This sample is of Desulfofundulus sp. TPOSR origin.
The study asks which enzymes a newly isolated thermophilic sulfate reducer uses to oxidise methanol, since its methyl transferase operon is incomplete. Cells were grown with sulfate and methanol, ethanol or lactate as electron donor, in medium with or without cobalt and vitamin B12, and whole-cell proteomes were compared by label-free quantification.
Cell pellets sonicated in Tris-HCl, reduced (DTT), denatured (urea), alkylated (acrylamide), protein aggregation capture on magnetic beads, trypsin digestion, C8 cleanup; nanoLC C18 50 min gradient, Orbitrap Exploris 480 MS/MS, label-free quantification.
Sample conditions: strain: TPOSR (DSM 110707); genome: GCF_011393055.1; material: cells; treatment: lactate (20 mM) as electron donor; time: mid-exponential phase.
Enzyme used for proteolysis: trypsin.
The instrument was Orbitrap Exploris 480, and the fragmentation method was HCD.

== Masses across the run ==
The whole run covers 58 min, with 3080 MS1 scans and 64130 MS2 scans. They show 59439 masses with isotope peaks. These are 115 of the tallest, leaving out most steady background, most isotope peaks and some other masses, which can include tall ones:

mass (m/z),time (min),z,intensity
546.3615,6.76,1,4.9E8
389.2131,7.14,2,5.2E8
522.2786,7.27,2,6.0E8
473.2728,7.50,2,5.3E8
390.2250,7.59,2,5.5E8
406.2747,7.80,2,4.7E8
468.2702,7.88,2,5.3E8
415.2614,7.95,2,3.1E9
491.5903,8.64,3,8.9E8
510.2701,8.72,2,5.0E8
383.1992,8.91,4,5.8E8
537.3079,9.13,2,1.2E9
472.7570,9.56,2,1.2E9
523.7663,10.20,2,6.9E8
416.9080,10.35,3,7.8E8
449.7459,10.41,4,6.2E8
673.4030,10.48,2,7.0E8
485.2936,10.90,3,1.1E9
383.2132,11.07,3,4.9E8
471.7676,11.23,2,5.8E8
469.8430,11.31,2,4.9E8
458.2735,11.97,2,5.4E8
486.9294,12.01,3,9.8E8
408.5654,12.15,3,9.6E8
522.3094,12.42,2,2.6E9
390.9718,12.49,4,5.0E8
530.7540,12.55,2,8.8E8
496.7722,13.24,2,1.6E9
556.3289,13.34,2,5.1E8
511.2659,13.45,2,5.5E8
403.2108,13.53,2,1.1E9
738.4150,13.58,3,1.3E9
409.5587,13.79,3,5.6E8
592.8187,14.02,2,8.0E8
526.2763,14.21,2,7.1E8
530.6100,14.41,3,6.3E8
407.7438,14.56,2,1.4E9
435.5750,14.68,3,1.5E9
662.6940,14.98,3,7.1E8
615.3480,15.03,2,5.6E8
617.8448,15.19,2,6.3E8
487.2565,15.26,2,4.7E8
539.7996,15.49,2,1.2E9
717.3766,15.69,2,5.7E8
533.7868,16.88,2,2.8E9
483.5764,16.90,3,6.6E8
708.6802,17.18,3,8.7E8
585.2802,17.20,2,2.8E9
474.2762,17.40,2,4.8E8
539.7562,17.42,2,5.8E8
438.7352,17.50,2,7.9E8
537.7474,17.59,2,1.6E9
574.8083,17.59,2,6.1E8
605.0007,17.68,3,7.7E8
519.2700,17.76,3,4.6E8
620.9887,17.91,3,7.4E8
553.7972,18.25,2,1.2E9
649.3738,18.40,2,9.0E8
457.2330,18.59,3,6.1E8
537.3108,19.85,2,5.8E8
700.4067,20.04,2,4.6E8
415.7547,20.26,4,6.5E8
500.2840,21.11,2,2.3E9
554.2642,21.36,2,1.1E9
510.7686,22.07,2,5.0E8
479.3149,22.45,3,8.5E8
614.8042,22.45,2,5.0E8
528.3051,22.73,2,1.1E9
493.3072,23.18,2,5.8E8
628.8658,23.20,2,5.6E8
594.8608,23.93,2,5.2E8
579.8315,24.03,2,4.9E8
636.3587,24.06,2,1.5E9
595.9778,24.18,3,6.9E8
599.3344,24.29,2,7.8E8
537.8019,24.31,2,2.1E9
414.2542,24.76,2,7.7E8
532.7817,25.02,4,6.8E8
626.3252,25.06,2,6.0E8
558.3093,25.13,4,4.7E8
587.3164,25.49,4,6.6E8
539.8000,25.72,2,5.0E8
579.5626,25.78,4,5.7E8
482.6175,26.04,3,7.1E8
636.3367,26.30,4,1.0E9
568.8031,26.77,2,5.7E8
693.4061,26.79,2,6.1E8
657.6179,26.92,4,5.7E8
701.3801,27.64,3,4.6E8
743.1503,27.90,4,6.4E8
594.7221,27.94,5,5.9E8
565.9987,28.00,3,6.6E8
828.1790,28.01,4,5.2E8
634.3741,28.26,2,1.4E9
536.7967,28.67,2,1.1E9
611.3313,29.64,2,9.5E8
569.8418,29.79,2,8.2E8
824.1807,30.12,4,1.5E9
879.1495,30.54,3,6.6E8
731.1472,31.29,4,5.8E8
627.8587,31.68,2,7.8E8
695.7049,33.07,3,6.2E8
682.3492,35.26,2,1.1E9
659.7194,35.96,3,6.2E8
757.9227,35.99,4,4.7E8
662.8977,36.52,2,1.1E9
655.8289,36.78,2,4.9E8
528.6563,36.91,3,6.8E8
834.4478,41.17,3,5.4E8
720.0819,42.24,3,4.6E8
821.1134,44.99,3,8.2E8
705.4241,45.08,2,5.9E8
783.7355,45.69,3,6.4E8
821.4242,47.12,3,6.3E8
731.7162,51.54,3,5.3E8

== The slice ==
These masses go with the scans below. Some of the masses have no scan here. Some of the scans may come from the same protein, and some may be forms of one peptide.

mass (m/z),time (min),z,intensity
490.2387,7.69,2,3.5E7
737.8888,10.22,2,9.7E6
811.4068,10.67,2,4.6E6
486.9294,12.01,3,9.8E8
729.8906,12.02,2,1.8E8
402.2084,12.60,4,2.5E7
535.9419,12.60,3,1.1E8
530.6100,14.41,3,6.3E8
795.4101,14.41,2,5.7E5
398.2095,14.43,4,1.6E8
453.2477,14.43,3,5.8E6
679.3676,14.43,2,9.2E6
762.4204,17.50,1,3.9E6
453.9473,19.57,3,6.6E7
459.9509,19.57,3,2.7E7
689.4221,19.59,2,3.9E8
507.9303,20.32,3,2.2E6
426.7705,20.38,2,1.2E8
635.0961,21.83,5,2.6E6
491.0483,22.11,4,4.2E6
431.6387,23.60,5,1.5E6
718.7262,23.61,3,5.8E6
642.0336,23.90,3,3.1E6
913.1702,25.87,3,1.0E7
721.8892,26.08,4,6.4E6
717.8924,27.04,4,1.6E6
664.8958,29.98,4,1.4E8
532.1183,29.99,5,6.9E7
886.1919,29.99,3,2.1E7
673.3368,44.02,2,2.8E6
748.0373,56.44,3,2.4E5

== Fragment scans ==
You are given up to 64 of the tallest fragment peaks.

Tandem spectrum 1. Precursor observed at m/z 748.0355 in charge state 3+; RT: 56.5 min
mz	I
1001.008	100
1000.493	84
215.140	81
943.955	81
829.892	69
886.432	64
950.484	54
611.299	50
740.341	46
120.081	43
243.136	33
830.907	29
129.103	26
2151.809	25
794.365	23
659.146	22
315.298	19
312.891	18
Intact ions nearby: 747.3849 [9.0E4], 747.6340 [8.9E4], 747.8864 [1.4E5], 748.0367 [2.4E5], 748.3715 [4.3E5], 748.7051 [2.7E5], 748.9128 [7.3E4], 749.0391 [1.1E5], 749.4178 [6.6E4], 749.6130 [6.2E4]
Plausible peptides: unidentified

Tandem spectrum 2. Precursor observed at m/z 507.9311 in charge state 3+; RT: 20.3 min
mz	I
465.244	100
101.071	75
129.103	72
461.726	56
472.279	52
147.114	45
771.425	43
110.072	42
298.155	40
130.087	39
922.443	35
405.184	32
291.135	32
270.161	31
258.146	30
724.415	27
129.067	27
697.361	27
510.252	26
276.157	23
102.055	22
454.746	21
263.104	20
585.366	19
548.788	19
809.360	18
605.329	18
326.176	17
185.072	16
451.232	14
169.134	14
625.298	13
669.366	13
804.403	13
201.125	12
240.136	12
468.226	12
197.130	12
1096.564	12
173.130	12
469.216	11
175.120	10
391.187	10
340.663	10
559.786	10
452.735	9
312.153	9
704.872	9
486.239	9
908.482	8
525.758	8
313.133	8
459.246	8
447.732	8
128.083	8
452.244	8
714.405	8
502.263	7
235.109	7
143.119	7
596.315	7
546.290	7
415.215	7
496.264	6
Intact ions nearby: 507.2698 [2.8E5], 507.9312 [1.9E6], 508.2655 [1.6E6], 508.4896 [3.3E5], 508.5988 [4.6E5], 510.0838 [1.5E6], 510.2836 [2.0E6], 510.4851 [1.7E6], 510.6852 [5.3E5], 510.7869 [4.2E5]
Plausible peptides:
#1 GAWLS[Formyl]AHGELPVEK, probable
Protein: a variant or close relative of sulfate adenylyltransferase (SAMN02745219_03055, A0A1M6L4S9, Desulfofundulus thermosubterraneus)
Peak annotations: {"y_1+": 147.114, "y_2+": 276.157, "y_4+": 472.279, "y_5+": 585.366, "y_6+": 714.405, "y_7+": 771.425, "y_8+": 908.482, "y_8++": 454.746, "y_12++": 697.361, "y_12+++": 465.244, "b_2+": 129.067, "b_9++": 469.216, "b_10++": 525.758, "y_1-H2O+": 129.103, "y_1-NH3+": 130.087, "y_2-H2O+": 258.146, "a_2+": 101.071, "internal AWLS[Formyl]": 486.239, "E immonium": 102.055, "H immonium": 110.072}

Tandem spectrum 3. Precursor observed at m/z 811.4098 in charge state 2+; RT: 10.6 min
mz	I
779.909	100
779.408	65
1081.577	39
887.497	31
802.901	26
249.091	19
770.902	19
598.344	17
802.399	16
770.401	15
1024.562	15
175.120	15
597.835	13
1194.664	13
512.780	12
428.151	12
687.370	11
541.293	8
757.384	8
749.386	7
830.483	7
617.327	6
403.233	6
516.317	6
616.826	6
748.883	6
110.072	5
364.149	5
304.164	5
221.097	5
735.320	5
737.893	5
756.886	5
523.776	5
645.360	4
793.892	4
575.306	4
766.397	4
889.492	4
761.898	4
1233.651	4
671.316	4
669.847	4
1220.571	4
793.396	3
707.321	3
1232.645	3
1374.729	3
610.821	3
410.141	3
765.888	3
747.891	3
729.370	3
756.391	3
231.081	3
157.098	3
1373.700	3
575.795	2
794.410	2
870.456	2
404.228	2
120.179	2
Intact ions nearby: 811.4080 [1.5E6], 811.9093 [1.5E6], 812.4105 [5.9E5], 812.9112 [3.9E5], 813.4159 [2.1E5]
Plausible peptides: unassigned

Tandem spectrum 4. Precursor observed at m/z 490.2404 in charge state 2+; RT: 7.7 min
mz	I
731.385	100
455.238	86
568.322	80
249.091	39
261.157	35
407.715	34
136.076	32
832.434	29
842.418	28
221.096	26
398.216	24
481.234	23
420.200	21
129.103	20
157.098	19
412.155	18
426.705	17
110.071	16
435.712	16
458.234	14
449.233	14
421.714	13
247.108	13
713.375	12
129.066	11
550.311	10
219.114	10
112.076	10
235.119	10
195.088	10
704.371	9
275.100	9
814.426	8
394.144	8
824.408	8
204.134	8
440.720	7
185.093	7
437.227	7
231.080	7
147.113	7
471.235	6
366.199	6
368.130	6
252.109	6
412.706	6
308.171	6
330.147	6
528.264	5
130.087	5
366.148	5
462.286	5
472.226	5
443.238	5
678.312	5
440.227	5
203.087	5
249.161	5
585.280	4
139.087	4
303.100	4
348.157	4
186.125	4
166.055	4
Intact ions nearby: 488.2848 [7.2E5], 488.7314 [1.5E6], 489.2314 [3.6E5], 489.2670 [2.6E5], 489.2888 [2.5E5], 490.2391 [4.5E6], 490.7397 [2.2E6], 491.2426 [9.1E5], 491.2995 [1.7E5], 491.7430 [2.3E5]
Plausible peptides:
#1 M[Oxidation]TYIGHGGK, confident
Protein: sulfate adenylyltransferase (SAMN02745219_03055, A0A1M6L4S9, Desulfofundulus thermosubterraneus)
Peak annotations: {"y_1+": 147.113, "y_2+": 204.134, "y_3+": 261.157, "y_4+": 398.216, "y_5+": 455.238, "y_6+": 568.322, "y_7+": 731.385, "y_7++": 366.199, "y_8+": 832.434, "b_2+": 249.091, "b_3+": 412.155, "y_1-H2O+": 129.103, "y_1-NH3+": 130.087, "y_2-H2O+": 186.125, "y_8-H2O+": 814.426, "y_8-H2O++": 407.715, "b_2-CH4SO+": 185.093, "b_2-H2O+": 231.080, "b_3-CH4SO+": 348.157, "b_3-H2O+": 394.144, "a_2+": 221.096, "precursor-H2O++": 481.234, "internal GH": 195.088, "internal GHG": 252.109, "internal IGH": 308.171, "internal YIGH": 471.235, "H immonium": 110.071, "Y immonium": 136.076}

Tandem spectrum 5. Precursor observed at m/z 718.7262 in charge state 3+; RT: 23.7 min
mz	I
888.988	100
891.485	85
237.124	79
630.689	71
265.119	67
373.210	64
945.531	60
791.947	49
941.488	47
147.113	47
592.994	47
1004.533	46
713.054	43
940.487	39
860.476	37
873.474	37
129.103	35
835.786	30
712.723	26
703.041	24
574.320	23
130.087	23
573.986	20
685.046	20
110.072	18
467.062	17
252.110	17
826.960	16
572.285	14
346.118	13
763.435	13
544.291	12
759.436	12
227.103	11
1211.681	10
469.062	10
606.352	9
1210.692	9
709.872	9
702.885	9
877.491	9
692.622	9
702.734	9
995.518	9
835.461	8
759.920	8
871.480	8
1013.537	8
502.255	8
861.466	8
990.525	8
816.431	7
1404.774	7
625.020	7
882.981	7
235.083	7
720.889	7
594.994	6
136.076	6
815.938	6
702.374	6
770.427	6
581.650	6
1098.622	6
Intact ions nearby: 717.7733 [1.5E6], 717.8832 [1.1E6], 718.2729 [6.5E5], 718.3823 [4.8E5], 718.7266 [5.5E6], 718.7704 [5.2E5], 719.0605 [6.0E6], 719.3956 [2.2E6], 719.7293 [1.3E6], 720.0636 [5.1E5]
Plausible peptides:
#1 TYIGHGGKEIVERVLEPEK, confident
Protein: sulfate adenylyltransferase (SAMN02745219_03055, A0A1M6L4S9, Desulfofundulus thermosubterraneus)
Peak annotations: {"y_1+": 147.113, "y_3+": 373.210, "y_4+": 502.255, "y_9+": 1098.622, "y_10++": 606.352, "y_13++": 763.435, "y_14++": 791.947, "y_15++": 860.476, "y_16++": 888.988, "y_16+++": 592.994, "y_17++": 945.531, "y_17+++": 630.689, "y_18+++": 685.046, "b_2+": 265.119, "b_5+": 572.285, "b_13++": 720.889, "b_14++": 770.427, "b_15++": 826.960, "b_16++": 891.485, "b_18++": 1004.533, "y_1-H2O+": 129.103, "y_1-NH3+": 130.087, "a_2+": 237.124, "a_5+": 544.291, "precursor-H2O+++": 712.723, "precursor-NH3+++": 713.054, "internal EP": 227.103, "internal GHG": 252.110, "H immonium": 110.072, "Y immonium": 136.076}

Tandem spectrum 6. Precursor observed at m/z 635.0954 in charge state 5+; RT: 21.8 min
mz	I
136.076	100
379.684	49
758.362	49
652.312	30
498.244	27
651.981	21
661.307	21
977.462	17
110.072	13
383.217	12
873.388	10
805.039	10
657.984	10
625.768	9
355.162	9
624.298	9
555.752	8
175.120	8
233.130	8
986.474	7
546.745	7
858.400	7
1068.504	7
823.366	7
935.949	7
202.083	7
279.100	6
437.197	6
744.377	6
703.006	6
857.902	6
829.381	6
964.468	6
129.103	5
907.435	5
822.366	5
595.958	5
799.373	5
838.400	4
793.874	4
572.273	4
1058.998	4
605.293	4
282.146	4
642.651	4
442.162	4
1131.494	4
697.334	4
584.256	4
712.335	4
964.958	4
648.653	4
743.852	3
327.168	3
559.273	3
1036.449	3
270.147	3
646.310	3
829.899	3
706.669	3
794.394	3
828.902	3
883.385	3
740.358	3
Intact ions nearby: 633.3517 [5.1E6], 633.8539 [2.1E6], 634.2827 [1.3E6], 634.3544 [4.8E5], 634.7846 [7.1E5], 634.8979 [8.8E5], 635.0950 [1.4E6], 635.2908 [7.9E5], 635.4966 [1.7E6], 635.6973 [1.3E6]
Plausible peptides:
#1 SNLGLS[Dehydrated]HHM[Oxidation]FGRDHAGVGTYYDPYDAHR, unlikely
#2 SNLGLSHHM[Oxidation]FGRD[Dehydrated]HAGVGTYYDPYDAHR, unlikely
#3 SNLGLSHHMFGRD[Dehydrated]H[Oxidation]AGVGTYYDPYDAHR, unlikely
Protein: a variant or close relative of sulfate adenylyltransferase (SAMN02745219_03055, A0A1M6L4S9, Desulfofundulus thermosubterraneus), if the peptide is right
Peak annotations, taking the likeliest candidate: {"y_1+": 175.120, "y_3+": 383.217, "y_4+": 498.244, "y_5+": 661.307, "y_6+": 758.362, "y_6++": 379.684, "y_7+": 873.388, "y_7++": 437.197, "y_8+": 1036.449, "b_2+": 202.083, "b_16++": 858.400, "b_20++": 1068.504, "b_4-NH3+": 355.162, "internal YD": 279.100, "internal YYD": 442.162, "H immonium": 110.072, "Y immonium": 136.076}

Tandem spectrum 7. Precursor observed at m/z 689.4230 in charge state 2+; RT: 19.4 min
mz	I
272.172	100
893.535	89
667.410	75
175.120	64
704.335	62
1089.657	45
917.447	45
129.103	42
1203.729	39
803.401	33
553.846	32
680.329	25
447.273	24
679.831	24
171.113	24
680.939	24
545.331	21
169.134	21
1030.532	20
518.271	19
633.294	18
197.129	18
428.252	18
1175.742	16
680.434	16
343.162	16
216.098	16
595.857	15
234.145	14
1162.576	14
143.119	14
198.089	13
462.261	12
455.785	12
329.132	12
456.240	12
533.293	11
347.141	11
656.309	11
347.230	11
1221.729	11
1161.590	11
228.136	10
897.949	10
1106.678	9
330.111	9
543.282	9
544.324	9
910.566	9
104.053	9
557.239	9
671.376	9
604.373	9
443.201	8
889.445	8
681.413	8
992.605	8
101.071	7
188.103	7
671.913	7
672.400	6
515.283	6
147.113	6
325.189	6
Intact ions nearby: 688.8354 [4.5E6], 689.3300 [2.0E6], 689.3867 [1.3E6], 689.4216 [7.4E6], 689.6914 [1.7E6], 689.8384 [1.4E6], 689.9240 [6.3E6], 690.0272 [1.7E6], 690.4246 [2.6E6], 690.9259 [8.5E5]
Plausible peptides:
#1 GLTPVPIRGQIAR, probable
Protein: sulfate adenylyltransferase (SAMN02745219_03055, A0A1M6L4S9, Desulfofundulus thermosubterraneus)
Peak annotations: {"y_1+": 175.120, "y_5+": 544.324, "y_8+": 910.566, "y_8++": 455.785, "y_10+": 1106.678, "y_10++": 553.846, "y_11++": 604.373, "b_2+": 171.113, "b_12+": 1203.729, "y_8-NH3+": 893.535, "y_8-NH3++": 447.273, "y_9-NH3+": 992.605, "y_10-NH3+": 1089.657, "y_10-NH3++": 545.331, "y_11-NH3++": 595.857, "a_2+": 143.119, "Q immonium": 101.071}

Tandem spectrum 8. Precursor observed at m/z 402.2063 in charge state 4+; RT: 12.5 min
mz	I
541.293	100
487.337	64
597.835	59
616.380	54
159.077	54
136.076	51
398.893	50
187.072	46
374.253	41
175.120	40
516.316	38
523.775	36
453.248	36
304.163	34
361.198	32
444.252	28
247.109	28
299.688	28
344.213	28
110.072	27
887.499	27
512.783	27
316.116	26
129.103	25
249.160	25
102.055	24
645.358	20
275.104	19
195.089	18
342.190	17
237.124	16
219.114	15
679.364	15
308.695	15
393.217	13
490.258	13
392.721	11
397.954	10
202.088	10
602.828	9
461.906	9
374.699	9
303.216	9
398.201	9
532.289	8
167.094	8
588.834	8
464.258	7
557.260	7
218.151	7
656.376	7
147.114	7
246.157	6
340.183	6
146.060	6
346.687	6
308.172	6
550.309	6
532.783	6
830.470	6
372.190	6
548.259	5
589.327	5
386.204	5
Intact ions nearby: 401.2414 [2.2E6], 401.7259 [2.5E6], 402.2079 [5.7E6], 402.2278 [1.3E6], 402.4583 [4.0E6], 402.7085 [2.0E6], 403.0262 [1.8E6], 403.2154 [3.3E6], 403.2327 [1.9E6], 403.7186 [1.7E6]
Relative to scan 4, this peptide measures about 626.33 Da heavier. Shifted by that mass, divided by the ion's charge: that scan's y_2+ to 830.470 (y_7+ here), y_3+ to 887.499 (y_8+ here), y_7++ to 679.364 (y_12++ here).
Plausible peptides:
#1 M[Oxidation]TYIGHGGKEIVER, probable
Protein: sulfate adenylyltransferase (SAMN02745219_03055, A0A1M6L4S9, Desulfofundulus thermosubterraneus)
Peak annotations: {"y_1+": 175.120, "y_2+": 304.163, "y_4+": 516.316, "y_5+": 645.358, "y_7+": 830.470, "y_8+": 887.499, "y_8++": 444.252, "y_9++": 512.783, "y_9+++": 342.190, "y_10++": 541.293, "y_10+++": 361.198, "y_11++": 597.835, "y_11+++": 398.893, "y_12++": 679.364, "y_12+++": 453.248, "y_3-NH3+": 386.204, "y_10-H2O++": 532.289, "y_10-NH3++": 532.783, "y_11-H2O++": 588.834, "y_11-NH3++": 589.327, "precursor-NH3++++": 397.954, "internal GH-CO": 167.094, "internal GH": 195.089, "internal IGH": 308.172, "internal GGKE": 372.190, "E immonium": 102.055, "H immonium": 110.072, "Y immonium": 136.076, "precursor-NH3++++ isotope": 398.201}

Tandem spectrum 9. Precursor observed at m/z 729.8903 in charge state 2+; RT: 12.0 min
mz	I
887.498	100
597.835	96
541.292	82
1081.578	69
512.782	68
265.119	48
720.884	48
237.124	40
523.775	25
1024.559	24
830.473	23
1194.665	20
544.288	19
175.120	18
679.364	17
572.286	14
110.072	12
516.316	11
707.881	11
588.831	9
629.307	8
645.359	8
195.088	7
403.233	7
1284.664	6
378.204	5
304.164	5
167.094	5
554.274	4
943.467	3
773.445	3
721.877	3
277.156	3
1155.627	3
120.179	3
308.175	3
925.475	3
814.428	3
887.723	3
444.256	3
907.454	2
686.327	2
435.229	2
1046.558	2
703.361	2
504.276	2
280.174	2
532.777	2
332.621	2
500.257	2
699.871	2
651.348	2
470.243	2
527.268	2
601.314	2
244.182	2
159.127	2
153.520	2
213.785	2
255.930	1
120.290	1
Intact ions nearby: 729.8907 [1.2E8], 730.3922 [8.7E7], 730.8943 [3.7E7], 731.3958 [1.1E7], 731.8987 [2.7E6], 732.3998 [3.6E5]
Compared with scan 5, this peptide measures about 695.39 Da lighter. Shared peaks include that scan's b_2+ and b_5+. Shifted by that mass, divided by the ion's charge: scan 5's y_9+ to 403.233 (y_3+ here), y_14++ to 444.256 (y_8++ here), y_15++ to 512.782 (y_9++ here), y_16++ to 541.292 (y_10++ here), y_17++ to 597.835 (y_11++ here).
Plausible peptides:
#1 TYIGHGGKEIVER, confident
Protein: sulfate adenylyltransferase (SAMN02745219_03055, A0A1M6L4S9, Desulfofundulus thermosubterraneus)
Peak annotations: {"y_1+": 175.120, "y_2+": 304.164, "y_3+": 403.233, "y_4+": 516.316, "y_5+": 645.359, "y_7+": 830.473, "y_8+": 887.498, "y_8++": 444.256, "y_9+": 1024.559, "y_9++": 512.782, "y_10+": 1081.578, "y_10++": 541.292, "y_11+": 1194.665, "y_11++": 597.835, "y_12++": 679.364, "b_2+": 265.119, "b_3+": 378.204, "b_4+": 435.229, "b_5+": 572.286, "b_6+": 629.307, "b_7+": 686.327, "b_8+": 814.428, "b_9+": 943.467, "b_11+": 1155.627, "b_12+": 1284.664, "y_10-NH3++": 532.777, "y_11-H2O++": 588.831, "b_5-H2O+": 554.274, "a_2+": 237.124, "a_5+": 544.288, "a_6+": 601.314, "precursor-H2O++": 720.884, "internal GH-CO": 167.094, "internal GH": 195.088, "internal YI": 277.156, "internal IGH": 308.175, "H immonium": 110.072}

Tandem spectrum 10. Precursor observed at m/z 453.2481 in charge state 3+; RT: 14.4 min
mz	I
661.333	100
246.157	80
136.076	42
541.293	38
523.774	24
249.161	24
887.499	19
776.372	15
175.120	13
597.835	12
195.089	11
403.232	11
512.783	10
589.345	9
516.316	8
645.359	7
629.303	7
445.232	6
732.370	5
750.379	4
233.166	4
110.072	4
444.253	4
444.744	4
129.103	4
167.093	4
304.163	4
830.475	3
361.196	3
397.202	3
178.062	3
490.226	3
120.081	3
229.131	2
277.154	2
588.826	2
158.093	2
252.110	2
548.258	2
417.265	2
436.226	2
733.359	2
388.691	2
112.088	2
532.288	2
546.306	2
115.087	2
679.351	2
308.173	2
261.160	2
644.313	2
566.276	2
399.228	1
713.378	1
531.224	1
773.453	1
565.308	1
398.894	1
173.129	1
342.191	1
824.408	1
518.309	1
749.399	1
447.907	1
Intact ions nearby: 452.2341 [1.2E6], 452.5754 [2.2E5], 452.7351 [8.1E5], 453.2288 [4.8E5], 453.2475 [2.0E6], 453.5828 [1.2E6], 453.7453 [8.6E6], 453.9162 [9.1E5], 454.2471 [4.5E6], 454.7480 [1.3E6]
Relative to scan 9, this peptide measures about 101.04 Da lighter. The peaks in common include scan 9's y_4+, y_5+, y_7+, y_8+, y_8++, y_9++, y_10++ and y_11++. Shifted by that mass: that scan's b_3+ to 277.154 (b_2+ here), b_8+ to 713.378 (b_7+ here).
Plausible peptides:
#1 YIGHGGKEIVER, confident
Protein: sulfate adenylyltransferase (SAMN02745219_03055, A0A1M6L4S9, Desulfofundulus thermosubterraneus)
Peak annotations: {"y_1+": 175.120, "y_2+": 304.163, "y_3+": 403.232, "y_4+": 516.316, "y_5+": 645.359, "y_6+": 773.453, "y_7+": 830.475, "y_8+": 887.499, "y_8++": 444.253, "y_9++": 512.783, "y_9+++": 342.191, "y_10++": 541.293, "y_10+++": 361.196, "y_11++": 597.835, "y_11+++": 398.894, "b_2+": 277.154, "b_7+": 713.378, "y_1-NH3+": 158.093, "y_10-H2O++": 532.288, "y_11-H2O++": 588.826, "b_8-H2O+": 824.408, "a_2+": 249.161, "internal GHG": 252.110, "internal IGH": 308.173, "H immonium": 110.072, "R-NH3 immonium": 112.088, "Y immonium": 136.076, "y_11+++ isotope": 399.228}

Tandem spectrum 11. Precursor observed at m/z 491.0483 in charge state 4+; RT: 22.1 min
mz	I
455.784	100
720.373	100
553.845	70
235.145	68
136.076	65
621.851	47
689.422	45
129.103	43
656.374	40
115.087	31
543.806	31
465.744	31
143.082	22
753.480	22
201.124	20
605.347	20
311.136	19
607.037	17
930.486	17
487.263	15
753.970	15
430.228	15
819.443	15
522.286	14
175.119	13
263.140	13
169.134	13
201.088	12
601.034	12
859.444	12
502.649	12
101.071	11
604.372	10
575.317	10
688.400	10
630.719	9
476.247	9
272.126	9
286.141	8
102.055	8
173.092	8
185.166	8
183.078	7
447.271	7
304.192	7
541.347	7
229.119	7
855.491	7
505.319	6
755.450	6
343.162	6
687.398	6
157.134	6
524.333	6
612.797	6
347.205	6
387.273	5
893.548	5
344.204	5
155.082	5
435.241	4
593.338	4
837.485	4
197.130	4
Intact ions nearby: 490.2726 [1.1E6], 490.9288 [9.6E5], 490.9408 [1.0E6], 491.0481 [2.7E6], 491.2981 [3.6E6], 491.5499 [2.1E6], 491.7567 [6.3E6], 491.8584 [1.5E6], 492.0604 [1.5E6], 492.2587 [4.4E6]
Compared with scan 7, this peptide measures about 583.33 Da heavier. The peaks in common include scan 7's y_1+, y_8++, y_10++ and y_11++.
Plausible peptides:
#1 AAEAIKGLTPVPIRGQIAR, confident
Protein: sulfate adenylyltransferase (SAMN02745219_03055, A0A1M6L4S9, Desulfofundulus thermosubterraneus)
Peak annotations: {"y_1+": 175.119, "y_8++": 455.784, "y_8+++": 304.192, "y_9++": 505.319, "y_10++": 553.845, "y_11++": 604.372, "y_13++": 689.422, "y_14+++": 502.649, "y_17+++": 607.037, "y_18+++": 630.719, "b_2+": 143.082, "b_3+": 272.126, "b_4+": 343.162, "b_9+": 855.491, "y_8-NH3++": 447.271, "b_9-H2O+": 837.485, "a_2+": 115.087, "Q immonium": 101.071, "E immonium": 102.055}
Further peaks fit a co-eluting peptide: EAQVIAGDYHLVR/3 at m/z 490.93, with b_2+ 201.088, y_3+ 387.273, y_4+ 524.333, y_5+ 687.398, y_7+ 859.444, y_8+ 930.486

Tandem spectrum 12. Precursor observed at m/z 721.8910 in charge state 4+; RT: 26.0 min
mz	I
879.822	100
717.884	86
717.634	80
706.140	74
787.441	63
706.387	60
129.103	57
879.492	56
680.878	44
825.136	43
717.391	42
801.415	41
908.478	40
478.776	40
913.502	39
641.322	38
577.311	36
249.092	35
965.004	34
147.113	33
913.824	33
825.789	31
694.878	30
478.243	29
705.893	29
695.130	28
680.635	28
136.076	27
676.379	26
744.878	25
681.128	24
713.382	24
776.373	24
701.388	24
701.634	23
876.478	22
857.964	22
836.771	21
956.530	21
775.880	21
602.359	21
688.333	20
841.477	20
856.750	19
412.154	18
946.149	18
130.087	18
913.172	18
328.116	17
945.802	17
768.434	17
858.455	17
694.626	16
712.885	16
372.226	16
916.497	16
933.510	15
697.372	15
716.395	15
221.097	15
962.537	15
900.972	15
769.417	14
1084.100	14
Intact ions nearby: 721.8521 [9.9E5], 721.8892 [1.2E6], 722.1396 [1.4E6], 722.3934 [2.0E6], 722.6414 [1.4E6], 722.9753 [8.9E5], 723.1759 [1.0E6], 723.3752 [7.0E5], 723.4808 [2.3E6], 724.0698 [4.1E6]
Relative to scan 8, this peptide measures about 1278.74 Da heavier. Shifted by that mass, divided by the ion's charge: that scan's y_9+++ to 768.434 (y_21+++ here), y_10+++ to 787.441 (y_22+++ here), y_11+++ to 825.136 (y_23+++ here), y_12+++ to 879.492 (y_24+++ here).
Plausible peptides:
#1 M[Oxidation]TYIGHGGKEIVERVLEPEKAAEAIK, probable
Protein: sulfate adenylyltransferase (SAMN02745219_03055, A0A1M6L4S9, Desulfofundulus thermosubterraneus)
Peak annotations: {"y_1+": 147.113, "y_6+": 602.359, "y_9++": 478.776, "y_15++": 841.477, "y_17++": 962.537, "y_21+++": 768.434, "y_22+++": 787.441, "y_23+++": 825.136, "y_24+++": 879.492, "y_25+++": 913.172, "b_2+": 249.092, "b_3+": 412.154, "b_17++": 965.004, "y_1-H2O+": 129.103, "y_1-NH3+": 130.087, "a_2+": 221.097, "precursor-CH4SO++++": 705.893, "precursor-H2O++++": 717.391, "precursor-NH3++++": 717.634, "Y immonium": 136.076, "precursor-CH4SO++++ isotope": 706.140, "precursor-CH4SO++++ 2nd isotope": 706.387, "precursor-NH3++++ isotope": 717.884, "y_24+++ isotope": 879.822, "y_25+++ isotope": 913.502}

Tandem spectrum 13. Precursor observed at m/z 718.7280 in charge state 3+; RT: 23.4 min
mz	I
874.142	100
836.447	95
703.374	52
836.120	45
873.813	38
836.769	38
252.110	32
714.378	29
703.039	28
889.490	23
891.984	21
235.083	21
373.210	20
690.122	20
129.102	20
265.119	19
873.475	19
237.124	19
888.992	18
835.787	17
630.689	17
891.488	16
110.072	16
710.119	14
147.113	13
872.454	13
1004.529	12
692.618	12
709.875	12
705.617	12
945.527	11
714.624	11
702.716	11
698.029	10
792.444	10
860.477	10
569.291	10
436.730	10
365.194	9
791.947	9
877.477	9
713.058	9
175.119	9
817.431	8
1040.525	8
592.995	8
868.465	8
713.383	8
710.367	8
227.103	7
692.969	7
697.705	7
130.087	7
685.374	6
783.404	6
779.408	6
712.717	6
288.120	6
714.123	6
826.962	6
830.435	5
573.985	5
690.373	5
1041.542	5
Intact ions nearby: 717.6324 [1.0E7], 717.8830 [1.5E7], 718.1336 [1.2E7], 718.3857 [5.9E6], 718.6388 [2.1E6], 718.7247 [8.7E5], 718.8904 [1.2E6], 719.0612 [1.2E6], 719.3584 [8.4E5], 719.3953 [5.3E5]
The same precursor as scan 5 and at about the same time. Shared peaks include that scan's y_1+, y_3+, y_14++, y_15++, y_16++, y_16+++, y_17++ and y_17+++.
Plausible peptides:
#1 TYIGHGGKEIVERVLEPEK, probable
Protein: sulfate adenylyltransferase (SAMN02745219_03055, A0A1M6L4S9, Desulfofundulus thermosubterraneus)
Peak annotations: {"y_1+": 147.113, "y_3+": 373.210, "y_14++": 791.947, "y_15++": 860.477, "y_16++": 888.992, "y_16+++": 592.995, "y_17++": 945.527, "y_17+++": 630.689, "b_2+": 265.119, "b_15++": 826.962, "b_16++": 891.488, "b_18++": 1004.529, "y_1-H2O+": 129.102, "y_1-NH3+": 130.087, "a_2+": 237.124, "precursor-H2O+++": 712.717, "precursor-NH3+++": 713.058, "H immonium": 110.072, "y_14++ isotope": 792.444, "y_16++ isotope": 889.490, "b_16++ isotope": 891.984}

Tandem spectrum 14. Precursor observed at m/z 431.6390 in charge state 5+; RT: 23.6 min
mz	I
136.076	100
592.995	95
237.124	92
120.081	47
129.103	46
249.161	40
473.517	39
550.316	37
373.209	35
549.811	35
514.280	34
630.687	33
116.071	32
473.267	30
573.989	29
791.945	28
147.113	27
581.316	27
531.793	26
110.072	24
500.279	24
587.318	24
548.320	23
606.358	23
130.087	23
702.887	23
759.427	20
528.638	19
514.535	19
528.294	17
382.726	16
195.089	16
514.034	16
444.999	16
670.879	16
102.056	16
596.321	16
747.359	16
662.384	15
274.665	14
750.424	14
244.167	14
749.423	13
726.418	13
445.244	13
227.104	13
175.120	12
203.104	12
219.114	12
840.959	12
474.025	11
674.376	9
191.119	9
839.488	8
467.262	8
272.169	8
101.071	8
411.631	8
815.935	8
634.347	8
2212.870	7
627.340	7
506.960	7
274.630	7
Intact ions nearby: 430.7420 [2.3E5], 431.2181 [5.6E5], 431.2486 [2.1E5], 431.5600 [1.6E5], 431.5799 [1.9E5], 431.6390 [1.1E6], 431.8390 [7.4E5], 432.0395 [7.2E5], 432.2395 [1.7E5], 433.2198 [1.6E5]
The same neutral mass as scan 5, at another charge and at about the same time. Recurring here: that scan's y_1+, y_3+, y_10++, y_14++, y_16+++ and y_17+++.
Plausible peptides:
#1 TYIGHGGKEIVERVLEPEK, confident
Protein: sulfate adenylyltransferase (SAMN02745219_03055, A0A1M6L4S9, Desulfofundulus thermosubterraneus)
Peak annotations: {"y_1+": 147.113, "y_3+": 373.209, "y_8++": 500.279, "y_9++": 549.811, "y_10++": 606.358, "y_11++": 670.879, "y_14++": 791.945, "y_14+++": 528.294, "y_15+++": 573.989, "y_16+++": 592.995, "y_17+++": 630.687, "y_1-H2O+": 129.103, "y_1-NH3+": 130.087, "y_12-NH3++": 726.418, "a_2+": 237.124, "internal GH": 195.089, "internal EP": 227.104, "E immonium": 102.056, "H immonium": 110.072, "Y immonium": 136.076, "y_9++ isotope": 550.316}

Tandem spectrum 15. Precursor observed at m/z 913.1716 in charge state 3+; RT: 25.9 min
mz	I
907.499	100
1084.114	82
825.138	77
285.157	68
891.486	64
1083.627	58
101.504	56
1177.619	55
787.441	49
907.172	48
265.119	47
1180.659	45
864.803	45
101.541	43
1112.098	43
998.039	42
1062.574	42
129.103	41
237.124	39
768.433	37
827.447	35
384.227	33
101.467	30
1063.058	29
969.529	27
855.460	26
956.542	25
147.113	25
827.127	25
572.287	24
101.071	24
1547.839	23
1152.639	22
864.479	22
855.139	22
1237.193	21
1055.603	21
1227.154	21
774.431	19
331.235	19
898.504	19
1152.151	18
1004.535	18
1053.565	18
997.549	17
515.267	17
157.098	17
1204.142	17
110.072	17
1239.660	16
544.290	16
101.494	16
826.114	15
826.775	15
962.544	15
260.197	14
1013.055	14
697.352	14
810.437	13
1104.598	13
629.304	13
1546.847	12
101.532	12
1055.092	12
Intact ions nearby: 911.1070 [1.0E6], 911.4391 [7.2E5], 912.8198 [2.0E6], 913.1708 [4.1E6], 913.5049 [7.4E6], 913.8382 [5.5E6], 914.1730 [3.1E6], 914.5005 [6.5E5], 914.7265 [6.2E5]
Against scan 13, this peptide measures about 583.33 Da heavier. Shared peaks include scan 13's b_2+, b_16++, b_18++ and y_1+. Moved by the same mass, divided by the ion's charge: that scan's y_3+ to 956.542 (y_9+ here), y_14++ to 1083.627 (y_20++ here), y_15++ to 1152.151 (y_21++ here), y_16++ to 1180.659 (y_22++ here), y_16+++ to 787.441 (y_22+++ here).
Plausible peptides:
#1 TYIGHGGKEIVERVLEPEKAAEAIK, probable
Protein: sulfate adenylyltransferase (SAMN02745219_03055, A0A1M6L4S9, Desulfofundulus thermosubterraneus)
Peak annotations: {"y_1+": 147.113, "y_2+": 260.197, "y_3+": 331.235, "y_9+": 956.542, "y_17++": 962.544, "y_19++": 1055.092, "y_20++": 1083.627, "y_21++": 1152.151, "y_22++": 1180.659, "y_22+++": 787.441, "y_23++": 1237.193, "y_23+++": 825.138, "b_2+": 265.119, "b_5+": 572.287, "b_6+": 629.304, "b_16++": 891.486, "b_18++": 1004.535, "b_22++": 1204.142, "b_23++": 1239.660, "y_1-H2O+": 129.103, "a_2+": 237.124, "a_5+": 544.290, "precursor-H2O+++": 907.172, "precursor-NH3+++": 907.499, "H immonium": 110.072, "y_19++ isotope": 1055.603}
Further peaks fit a co-eluting peptide: GVQVMVEGPGHVPIHHVETTMLLQK/3 at m/z 912.82, with b_2+ 157.098, b_3+ 285.157, b_4+ 384.227, b_5+ 515.267, y_13+ 1546.847

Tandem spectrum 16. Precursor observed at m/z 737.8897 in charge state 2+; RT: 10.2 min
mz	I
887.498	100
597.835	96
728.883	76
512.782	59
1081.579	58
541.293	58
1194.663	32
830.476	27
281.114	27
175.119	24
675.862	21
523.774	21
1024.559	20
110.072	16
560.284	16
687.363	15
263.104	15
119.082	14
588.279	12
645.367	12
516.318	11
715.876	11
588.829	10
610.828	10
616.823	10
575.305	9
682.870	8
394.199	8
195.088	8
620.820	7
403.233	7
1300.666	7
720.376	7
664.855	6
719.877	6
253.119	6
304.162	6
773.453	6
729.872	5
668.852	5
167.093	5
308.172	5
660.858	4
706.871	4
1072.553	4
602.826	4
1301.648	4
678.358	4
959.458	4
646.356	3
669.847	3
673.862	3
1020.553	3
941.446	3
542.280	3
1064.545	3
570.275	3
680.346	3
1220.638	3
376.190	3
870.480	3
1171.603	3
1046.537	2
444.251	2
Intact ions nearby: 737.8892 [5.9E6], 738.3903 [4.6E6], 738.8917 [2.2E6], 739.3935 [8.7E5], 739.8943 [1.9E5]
Plausible peptides: unidentified

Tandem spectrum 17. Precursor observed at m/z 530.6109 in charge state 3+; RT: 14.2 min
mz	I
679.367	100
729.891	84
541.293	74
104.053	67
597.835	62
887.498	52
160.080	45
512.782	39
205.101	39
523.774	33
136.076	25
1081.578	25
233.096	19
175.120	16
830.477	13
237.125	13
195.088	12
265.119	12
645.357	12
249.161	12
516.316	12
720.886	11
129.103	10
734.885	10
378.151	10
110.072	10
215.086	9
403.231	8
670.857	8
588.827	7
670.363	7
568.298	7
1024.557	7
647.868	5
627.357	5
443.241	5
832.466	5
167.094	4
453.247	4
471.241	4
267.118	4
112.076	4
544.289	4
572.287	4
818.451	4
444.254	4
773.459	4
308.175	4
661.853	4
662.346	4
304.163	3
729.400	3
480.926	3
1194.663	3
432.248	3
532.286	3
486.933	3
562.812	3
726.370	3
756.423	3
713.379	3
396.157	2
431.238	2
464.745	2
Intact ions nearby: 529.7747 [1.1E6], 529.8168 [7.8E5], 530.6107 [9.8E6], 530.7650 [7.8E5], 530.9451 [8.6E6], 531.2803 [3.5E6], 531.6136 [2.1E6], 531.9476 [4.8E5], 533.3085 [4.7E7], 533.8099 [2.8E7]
Compared with scan 8, this peptide measures about 15.99 Da lighter. The peaks in common include scan 8's y_7+, y_8+, y_8++, y_9++, y_10++, y_11++, y_12++ and y_12+++.
Plausible peptides:
#1 MTYIGHGGKEIVER, confident
Protein: sulfate adenylyltransferase (SAMN02745219_03055, A0A1M6L4S9, Desulfofundulus thermosubterraneus)
Peak annotations: {"y_1+": 175.120, "y_2+": 304.163, "y_3+": 403.231, "y_4+": 516.316, "y_5+": 645.357, "y_6+": 773.459, "y_7+": 830.477, "y_8+": 887.498, "y_8++": 444.254, "y_9+": 1024.557, "y_9++": 512.782, "y_10+": 1081.578, "y_10++": 541.293, "y_11+": 1194.663, "y_11++": 597.835, "y_12++": 679.367, "y_12+++": 453.247, "y_13++": 729.891, "y_13+++": 486.933, "b_2+": 233.096, "b_3+": 396.157, "y_6-NH3+": 756.423, "y_10-H2O++": 532.286, "y_11-H2O++": 588.827, "y_12-H2O++": 670.363, "y_12-NH3++": 670.857, "y_13-H2O++": 720.886, "b_2-H2O+": 215.086, "b_3-H2O+": 378.151, "a_2+": 205.101, "internal GH-CO": 167.094, "internal GH": 195.088, "internal TY-CO": 237.125, "internal TY": 265.119, "internal IGH": 308.175, "M immonium": 104.053, "H immonium": 110.072, "Y immonium": 136.076}

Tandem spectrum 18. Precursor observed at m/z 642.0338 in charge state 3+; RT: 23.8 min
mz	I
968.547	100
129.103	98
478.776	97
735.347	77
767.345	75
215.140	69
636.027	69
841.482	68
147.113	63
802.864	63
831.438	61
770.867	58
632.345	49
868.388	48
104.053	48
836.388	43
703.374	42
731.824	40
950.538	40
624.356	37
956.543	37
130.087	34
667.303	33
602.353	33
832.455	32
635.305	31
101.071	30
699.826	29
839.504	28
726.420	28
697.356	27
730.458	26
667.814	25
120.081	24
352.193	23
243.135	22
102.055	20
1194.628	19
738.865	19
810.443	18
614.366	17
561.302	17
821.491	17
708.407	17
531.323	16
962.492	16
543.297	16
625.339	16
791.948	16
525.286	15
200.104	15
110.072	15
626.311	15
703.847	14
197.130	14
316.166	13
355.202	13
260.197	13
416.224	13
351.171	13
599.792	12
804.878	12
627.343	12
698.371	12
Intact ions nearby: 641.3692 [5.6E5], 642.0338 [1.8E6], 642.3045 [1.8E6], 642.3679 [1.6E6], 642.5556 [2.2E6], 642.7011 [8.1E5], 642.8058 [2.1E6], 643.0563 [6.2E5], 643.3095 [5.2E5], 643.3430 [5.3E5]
Against scan 15, this peptide measures about 813.41 Da lighter. Recurring here: that scan's y_1+, y_2+ and y_9+.
Plausible peptides:
#1 EIVERVLEPEKAAEAIK, confident
Protein: sulfate adenylyltransferase (SAMN02745219_03055, A0A1M6L4S9, Desulfofundulus thermosubterraneus)
Peak annotations: {"y_1+": 147.113, "y_2+": 260.197, "y_5+": 531.323, "y_6+": 602.353, "y_7+": 730.458, "y_9+": 956.543, "y_9++": 478.776, "y_10++": 543.297, "y_14++": 791.948, "y_15++": 841.482, "b_2+": 243.135, "b_5+": 627.343, "b_6+": 726.420, "b_7+": 839.504, "b_8+": 968.547, "b_10+": 1194.628, "y_1-H2O+": 129.103, "y_1-NH3+": 130.087, "b_6-H2O+": 708.407, "b_6-NH3++": 355.202, "b_7-H2O+": 821.491, "b_8-H2O+": 950.538, "a_1+": 102.055, "a_2+": 215.140, "precursor-H2O+++": 636.027}

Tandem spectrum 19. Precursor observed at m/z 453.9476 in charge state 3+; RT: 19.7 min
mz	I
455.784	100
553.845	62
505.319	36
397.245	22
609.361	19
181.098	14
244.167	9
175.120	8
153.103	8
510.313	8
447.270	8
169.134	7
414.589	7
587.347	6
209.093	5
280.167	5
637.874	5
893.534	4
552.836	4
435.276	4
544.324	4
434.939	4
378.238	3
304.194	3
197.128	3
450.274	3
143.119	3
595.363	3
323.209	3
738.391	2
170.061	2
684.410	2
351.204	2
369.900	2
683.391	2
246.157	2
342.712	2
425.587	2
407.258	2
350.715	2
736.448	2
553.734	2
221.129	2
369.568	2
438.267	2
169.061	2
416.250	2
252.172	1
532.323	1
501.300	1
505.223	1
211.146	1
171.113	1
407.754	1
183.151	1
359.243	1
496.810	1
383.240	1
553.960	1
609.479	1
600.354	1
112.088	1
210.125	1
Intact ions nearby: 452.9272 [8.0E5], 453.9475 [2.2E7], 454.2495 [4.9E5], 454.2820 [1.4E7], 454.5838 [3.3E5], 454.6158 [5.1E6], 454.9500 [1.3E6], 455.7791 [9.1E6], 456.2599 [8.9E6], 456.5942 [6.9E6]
Compared with scan 7, the neutral mass is about 18.01 Da lighter. The peaks in common include that scan's b_2+, y_1+, y_5+, y_8++ and y_10++. Moved by the same mass, divided by the ion's charge: that scan's y_11++ to 595.363.
Plausible peptides:
#1 GLT[Dehydrated]PVPIRGQIAR, probable
Protein: sulfate adenylyltransferase (SAMN02745219_03055, A0A1M6L4S9, Desulfofundulus thermosubterraneus)
Peak annotations: {"y_1+": 175.120, "y_2+": 246.157, "y_3+": 359.243, "y_5+": 544.324, "y_6++": 350.715, "y_7++": 407.258, "y_8++": 455.784, "y_9++": 505.319, "y_10++": 553.845, "y_10+++": 369.568, "y_11++": 595.363, "y_11+++": 397.245, "y_12+++": 434.939, "b_2+": 171.113, "b_4+": 351.204, "b_5+": 450.274, "b_10++": 501.300, "y_6-NH3+": 683.391, "y_8-NH3+": 893.534, "y_8-NH3++": 447.270, "y_9-NH3++": 496.810, "b_2-H2O+": 153.103, "a_2+": 143.119, "a_4+": 323.209, "internal LT[Dehydrated]-CO": 169.134, "internal T[Dehydrated]P": 181.098, "internal PI-CO": 183.151, "internal LT[Dehydrated]": 197.128, "internal PI": 211.146, "internal T[Dehydrated]PV": 280.167, "R-NH3 immonium": 112.088, "y_10+++ isotope": 369.900, "y_12+++ isotope": 435.276}

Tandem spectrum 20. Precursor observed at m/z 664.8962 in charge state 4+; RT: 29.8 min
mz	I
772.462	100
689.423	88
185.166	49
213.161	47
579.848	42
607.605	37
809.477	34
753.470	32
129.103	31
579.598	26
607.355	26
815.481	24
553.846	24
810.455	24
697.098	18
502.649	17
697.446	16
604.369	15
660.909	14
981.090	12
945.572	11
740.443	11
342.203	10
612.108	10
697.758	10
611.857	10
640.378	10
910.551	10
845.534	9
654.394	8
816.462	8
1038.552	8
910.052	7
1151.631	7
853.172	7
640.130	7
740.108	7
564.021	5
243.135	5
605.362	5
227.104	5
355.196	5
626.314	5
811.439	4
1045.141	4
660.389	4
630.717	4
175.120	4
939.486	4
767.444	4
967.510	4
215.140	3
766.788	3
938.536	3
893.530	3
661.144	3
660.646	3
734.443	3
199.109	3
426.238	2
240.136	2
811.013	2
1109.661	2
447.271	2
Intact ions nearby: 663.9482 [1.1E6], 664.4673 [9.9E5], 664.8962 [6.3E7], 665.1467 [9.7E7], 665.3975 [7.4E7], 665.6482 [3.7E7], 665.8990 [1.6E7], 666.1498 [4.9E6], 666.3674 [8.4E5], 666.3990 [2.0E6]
Against scan 11, this peptide measures about 695.39 Da heavier. Shared peaks include scan 11's y_1+, y_10++, y_11++, y_13++, y_14+++ and y_18+++. Shifted by that mass: that scan's b_3+ to 967.510 (b_9+ here), b_4+ to 1038.552 (b_10+ here).
Plausible peptides:
#1 VLEPEKAAEAIKGLTPVPIRGQIAR, confident
Protein: sulfate adenylyltransferase (SAMN02745219_03055, A0A1M6L4S9, Desulfofundulus thermosubterraneus)
Peak annotations: {"y_1+": 175.120, "y_8+": 910.551, "y_10++": 553.846, "y_11++": 604.369, "y_12++": 660.909, "y_13++": 689.423, "y_14++": 753.470, "y_14+++": 502.649, "y_16++": 845.534, "y_16+++": 564.021, "y_17++": 910.052, "y_18++": 945.572, "y_18+++": 630.717, "y_19++": 981.090, "y_19+++": 654.394, "y_20++": 1045.141, "y_20+++": 697.098, "y_21++": 1109.661, "y_21+++": 740.108, "y_22+++": 772.462, "y_22++++": 579.598, "y_23+++": 815.481, "y_23++++": 611.857, "y_24+++": 853.172, "y_24++++": 640.130, "b_2+": 213.161, "b_3+": 342.203, "b_9+": 967.510, "b_10+": 1038.552, "b_11+": 1151.631, "b_22+++": 766.788, "y_8-NH3+": 893.530, "y_8-NH3++": 447.271, "a_2+": 185.166, "precursor-H2O++++": 660.389, "precursor-NH3++++": 660.646, "internal TP": 199.109, "internal LT": 215.140, "internal EP": 227.104, "internal LE": 243.135, "internal PEK": 355.196, "internal PEKA": 426.238, "internal PEKAAE": 626.314, "y_22++++ isotope": 579.848, "y_23++++ isotope": 612.108, "y_24++++ isotope": 640.378, "y_21+++ isotope": 740.443}

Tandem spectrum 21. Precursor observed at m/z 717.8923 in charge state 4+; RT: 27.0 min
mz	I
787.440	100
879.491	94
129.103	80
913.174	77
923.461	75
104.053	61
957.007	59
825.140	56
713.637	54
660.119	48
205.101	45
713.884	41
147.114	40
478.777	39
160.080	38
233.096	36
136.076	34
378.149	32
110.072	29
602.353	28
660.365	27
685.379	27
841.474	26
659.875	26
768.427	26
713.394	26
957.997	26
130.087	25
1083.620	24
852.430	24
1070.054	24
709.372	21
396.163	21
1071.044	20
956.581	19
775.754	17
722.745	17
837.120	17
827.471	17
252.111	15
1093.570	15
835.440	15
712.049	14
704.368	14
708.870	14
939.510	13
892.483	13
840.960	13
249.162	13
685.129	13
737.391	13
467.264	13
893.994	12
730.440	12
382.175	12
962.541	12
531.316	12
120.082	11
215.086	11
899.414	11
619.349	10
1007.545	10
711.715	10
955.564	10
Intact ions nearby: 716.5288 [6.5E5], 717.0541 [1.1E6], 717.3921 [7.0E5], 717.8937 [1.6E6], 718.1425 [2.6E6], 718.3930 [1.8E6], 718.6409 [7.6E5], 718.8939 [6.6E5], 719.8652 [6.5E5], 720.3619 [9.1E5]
Compared with scan 12, this peptide measures about 15.99 Da lighter. Shared peaks include scan 12's y_9++, y_15++, y_17++, y_21+++, y_22+++, y_23+++, y_24+++ and y_25+++. Shifted by that mass, divided by the ion's charge: that scan's b_2+ to 233.096, b_3+ to 396.163, b_17++ to 957.007.
Plausible peptides:
#1 MTYIGHGGKEIVERVLEPEKAAEAIK, confident
Protein: sulfate adenylyltransferase (SAMN02745219_03055, A0A1M6L4S9, Desulfofundulus thermosubterraneus)
Peak annotations: {"y_1+": 147.114, "y_5+": 531.316, "y_6+": 602.353, "y_9++": 478.777, "y_15++": 841.474, "y_17++": 962.541, "y_20++": 1083.620, "y_20+++": 722.745, "y_21+++": 768.427, "y_22+++": 787.440, "y_23+++": 825.140, "y_24+++": 879.491, "y_25+++": 913.174, "y_25++++": 685.129, "b_2+": 233.096, "b_3+": 396.163, "b_16++": 892.483, "b_17++": 957.007, "b_19++": 1070.054, "y_1-H2O+": 129.103, "y_1-NH3+": 130.087, "y_9-NH3+": 939.510, "b_2-H2O+": 215.086, "b_3-H2O+": 378.149, "a_2+": 205.101, "precursor-H2O++++": 713.394, "precursor-NH3++++": 713.637, "internal GHG": 252.111, "M immonium": 104.053, "H immonium": 110.072, "Y immonium": 136.076, "y_25++++ isotope": 685.379, "precursor-NH3++++ isotope": 713.884}

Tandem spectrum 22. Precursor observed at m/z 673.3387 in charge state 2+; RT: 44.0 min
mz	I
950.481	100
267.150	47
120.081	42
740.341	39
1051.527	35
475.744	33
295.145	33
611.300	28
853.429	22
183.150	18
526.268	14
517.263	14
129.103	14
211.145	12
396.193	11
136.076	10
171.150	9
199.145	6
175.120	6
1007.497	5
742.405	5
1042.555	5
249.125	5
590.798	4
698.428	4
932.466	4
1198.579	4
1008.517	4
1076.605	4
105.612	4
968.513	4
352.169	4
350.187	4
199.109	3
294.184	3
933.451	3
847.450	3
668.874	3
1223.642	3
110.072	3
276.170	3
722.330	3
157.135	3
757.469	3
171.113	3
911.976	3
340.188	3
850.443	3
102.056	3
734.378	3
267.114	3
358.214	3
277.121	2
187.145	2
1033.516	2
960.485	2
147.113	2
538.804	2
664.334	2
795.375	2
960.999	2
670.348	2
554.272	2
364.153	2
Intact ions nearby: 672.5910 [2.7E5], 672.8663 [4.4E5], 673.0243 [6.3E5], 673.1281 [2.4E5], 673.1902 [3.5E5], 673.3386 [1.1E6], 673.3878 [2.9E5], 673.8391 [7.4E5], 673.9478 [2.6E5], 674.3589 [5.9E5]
Plausible peptides:
#1 FFTPLEGFMTR, confident
Protein: sulfate adenylyltransferase (SAMN02745219_03055, A0A1M6L4S9, Desulfofundulus thermosubterraneus)
Peak annotations: {"y_1+": 175.120, "y_2+": 276.170, "y_4+": 554.272, "y_5+": 611.300, "y_6+": 740.341, "y_7+": 853.429, "y_8+": 950.481, "y_8++": 475.744, "y_9+": 1051.527, "y_9++": 526.268, "b_2+": 295.145, "b_3+": 396.193, "y_6-H2O+": 722.330, "y_8-H2O+": 932.466, "y_8-NH3+": 933.451, "y_9-H2O+": 1033.516, "y_9-H2O++": 517.263, "y_10-H2O++": 590.798, "a_2+": 267.150, "precursor-H2O++": 664.334, "internal TP-CO": 171.113, "internal PL-CO": 183.150, "internal TP": 199.109, "internal PL": 211.145, "internal FT": 249.125, "internal PLE": 340.188, "E immonium": 102.056, "F immonium": 120.081}

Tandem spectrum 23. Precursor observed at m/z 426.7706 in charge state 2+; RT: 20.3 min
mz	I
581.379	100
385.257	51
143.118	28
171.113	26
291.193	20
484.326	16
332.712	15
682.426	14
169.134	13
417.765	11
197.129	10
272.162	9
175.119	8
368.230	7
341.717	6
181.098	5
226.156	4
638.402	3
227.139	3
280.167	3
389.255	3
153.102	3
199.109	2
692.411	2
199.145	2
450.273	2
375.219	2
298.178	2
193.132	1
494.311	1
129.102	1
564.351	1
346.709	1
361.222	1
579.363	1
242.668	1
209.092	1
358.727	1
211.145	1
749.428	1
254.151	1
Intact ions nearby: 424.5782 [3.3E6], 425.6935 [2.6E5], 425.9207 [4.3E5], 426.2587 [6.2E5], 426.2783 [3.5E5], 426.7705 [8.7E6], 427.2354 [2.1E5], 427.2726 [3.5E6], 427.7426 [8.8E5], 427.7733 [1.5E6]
Relative to scan 7, the neutral mass is about 525.30 Da lighter. Shared peaks include that scan's b_2+ and y_1+. Shifted by that mass, divided by the ion's charge: that scan's y_8+ to 385.257 (y_3+ here), y_10+ to 581.379 (y_5+ here), y_10++ to 291.193 (y_5++ here), y_11++ to 341.717 (y_6++ here).
Plausible peptides:
#1 GLTPVPIR, confident
Protein: sulfate adenylyltransferase (SAMN02745219_03055, A0A1M6L4S9, Desulfofundulus thermosubterraneus)
Peak annotations: {"y_1+": 175.119, "y_3+": 385.257, "y_4+": 484.326, "y_4++": 242.668, "y_5+": 581.379, "y_5++": 291.193, "y_6+": 682.426, "y_6++": 341.717, "b_2+": 171.113, "b_3+": 272.162, "y_3-NH3+": 368.230, "y_5-NH3+": 564.351, "y_6-H2O++": 332.712, "y_7-H2O++": 389.255, "b_2-H2O+": 153.102, "b_3-H2O+": 254.151, "b_5-H2O+": 450.273, "a_2+": 143.118, "precursor-H2O++": 417.765, "internal PV-CO": 169.134, "internal TP-H2O": 181.098, "internal PV": 197.129, "internal TP": 199.109, "internal PI": 211.145, "internal TPV-H2O": 280.167, "internal TPV": 298.178}

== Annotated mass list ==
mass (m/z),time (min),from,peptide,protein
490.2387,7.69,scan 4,M[Oxidation]TYIGHGGK,sulfate adenylyltransferase (A0A1M6L4S9)
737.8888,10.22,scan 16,unassigned,-
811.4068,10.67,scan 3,unassigned,-
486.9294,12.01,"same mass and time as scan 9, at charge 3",TYIGHGGKEIVER,sulfate adenylyltransferase (A0A1M6L4S9)
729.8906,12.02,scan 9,TYIGHGGKEIVER,sulfate adenylyltransferase (A0A1M6L4S9)
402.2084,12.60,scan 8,M[Oxidation]TYIGHGGKEIVER,sulfate adenylyltransferase (A0A1M6L4S9)
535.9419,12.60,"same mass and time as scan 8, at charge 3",M[Oxidation]TYIGHGGKEIVER,sulfate adenylyltransferase (A0A1M6L4S9)
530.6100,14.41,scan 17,MTYIGHGGKEIVER,sulfate adenylyltransferase (A0A1M6L4S9)
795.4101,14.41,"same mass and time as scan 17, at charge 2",MTYIGHGGKEIVER,sulfate adenylyltransferase (A0A1M6L4S9)
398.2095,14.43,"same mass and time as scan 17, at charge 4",MTYIGHGGKEIVER,sulfate adenylyltransferase (A0A1M6L4S9)
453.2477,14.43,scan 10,YIGHGGKEIVER,sulfate adenylyltransferase (A0A1M6L4S9)
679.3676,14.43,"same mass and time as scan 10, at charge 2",YIGHGGKEIVER,sulfate adenylyltransferase (A0A1M6L4S9)
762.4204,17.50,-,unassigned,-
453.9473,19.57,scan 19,GLT[Dehydrated]PVPIRGQIAR,sulfate adenylyltransferase (A0A1M6L4S9)
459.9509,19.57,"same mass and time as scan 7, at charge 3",GLTPVPIRGQIAR,sulfate adenylyltransferase (A0A1M6L4S9)
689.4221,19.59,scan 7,GLTPVPIRGQIAR,sulfate adenylyltransferase (A0A1M6L4S9)
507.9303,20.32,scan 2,GAWLS[Formyl]AHGELPVEK,a variant or close relative of sulfate adenylyltransferase (A0A1M6L4S9)
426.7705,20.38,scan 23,GLTPVPIR,sulfate adenylyltransferase (A0A1M6L4S9)
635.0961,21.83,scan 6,SNLGLS[Dehydrated]HHM[Oxidation]FGRDHAGVGTYYDPYDAHR (only a guess),"a variant or close relative of sulfate adenylyltransferase (A0A1M6L4S9), if the peptide is right"
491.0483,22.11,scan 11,AAEAIKGLTPVPIRGQIAR,sulfate adenylyltransferase (A0A1M6L4S9)
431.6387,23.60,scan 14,TYIGHGGKEIVERVLEPEK,sulfate adenylyltransferase (A0A1M6L4S9)
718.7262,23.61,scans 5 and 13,TYIGHGGKEIVERVLEPEK,sulfate adenylyltransferase (A0A1M6L4S9)
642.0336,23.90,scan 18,EIVERVLEPEKAAEAIK,sulfate adenylyltransferase (A0A1M6L4S9)
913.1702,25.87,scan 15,TYIGHGGKEIVERVLEPEKAAEAIK,sulfate adenylyltransferase (A0A1M6L4S9)
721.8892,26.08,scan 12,M[Oxidation]TYIGHGGKEIVERVLEPEKAAEAIK,sulfate adenylyltransferase (A0A1M6L4S9)
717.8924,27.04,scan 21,MTYIGHGGKEIVERVLEPEKAAEAIK,sulfate adenylyltransferase (A0A1M6L4S9)
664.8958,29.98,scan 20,VLEPEKAAEAIKGLTPVPIRGQIAR,sulfate adenylyltransferase (A0A1M6L4S9)
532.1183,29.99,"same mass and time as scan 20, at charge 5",VLEPEKAAEAIKGLTPVPIRGQIAR,sulfate adenylyltransferase (A0A1M6L4S9)
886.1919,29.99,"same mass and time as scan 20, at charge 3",VLEPEKAAEAIKGLTPVPIRGQIAR,sulfate adenylyltransferase (A0A1M6L4S9)
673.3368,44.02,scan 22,FFTPLEGFMTR,sulfate adenylyltransferase (A0A1M6L4S9)
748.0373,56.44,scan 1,unassigned,-

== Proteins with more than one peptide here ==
- Scans 2, 4, 5, 7, 8, 9, 10, 11, 12, 13, 14, 15, 17, 18, 19, 20, 21, 22 and 23: 14 peptides of sulfate adenylyltransferase (SAMN02745219_03055, A0A1M6L4S9, Desulfofundulus thermosubterraneus) or of its close relatives. Scan 6 may belong here too.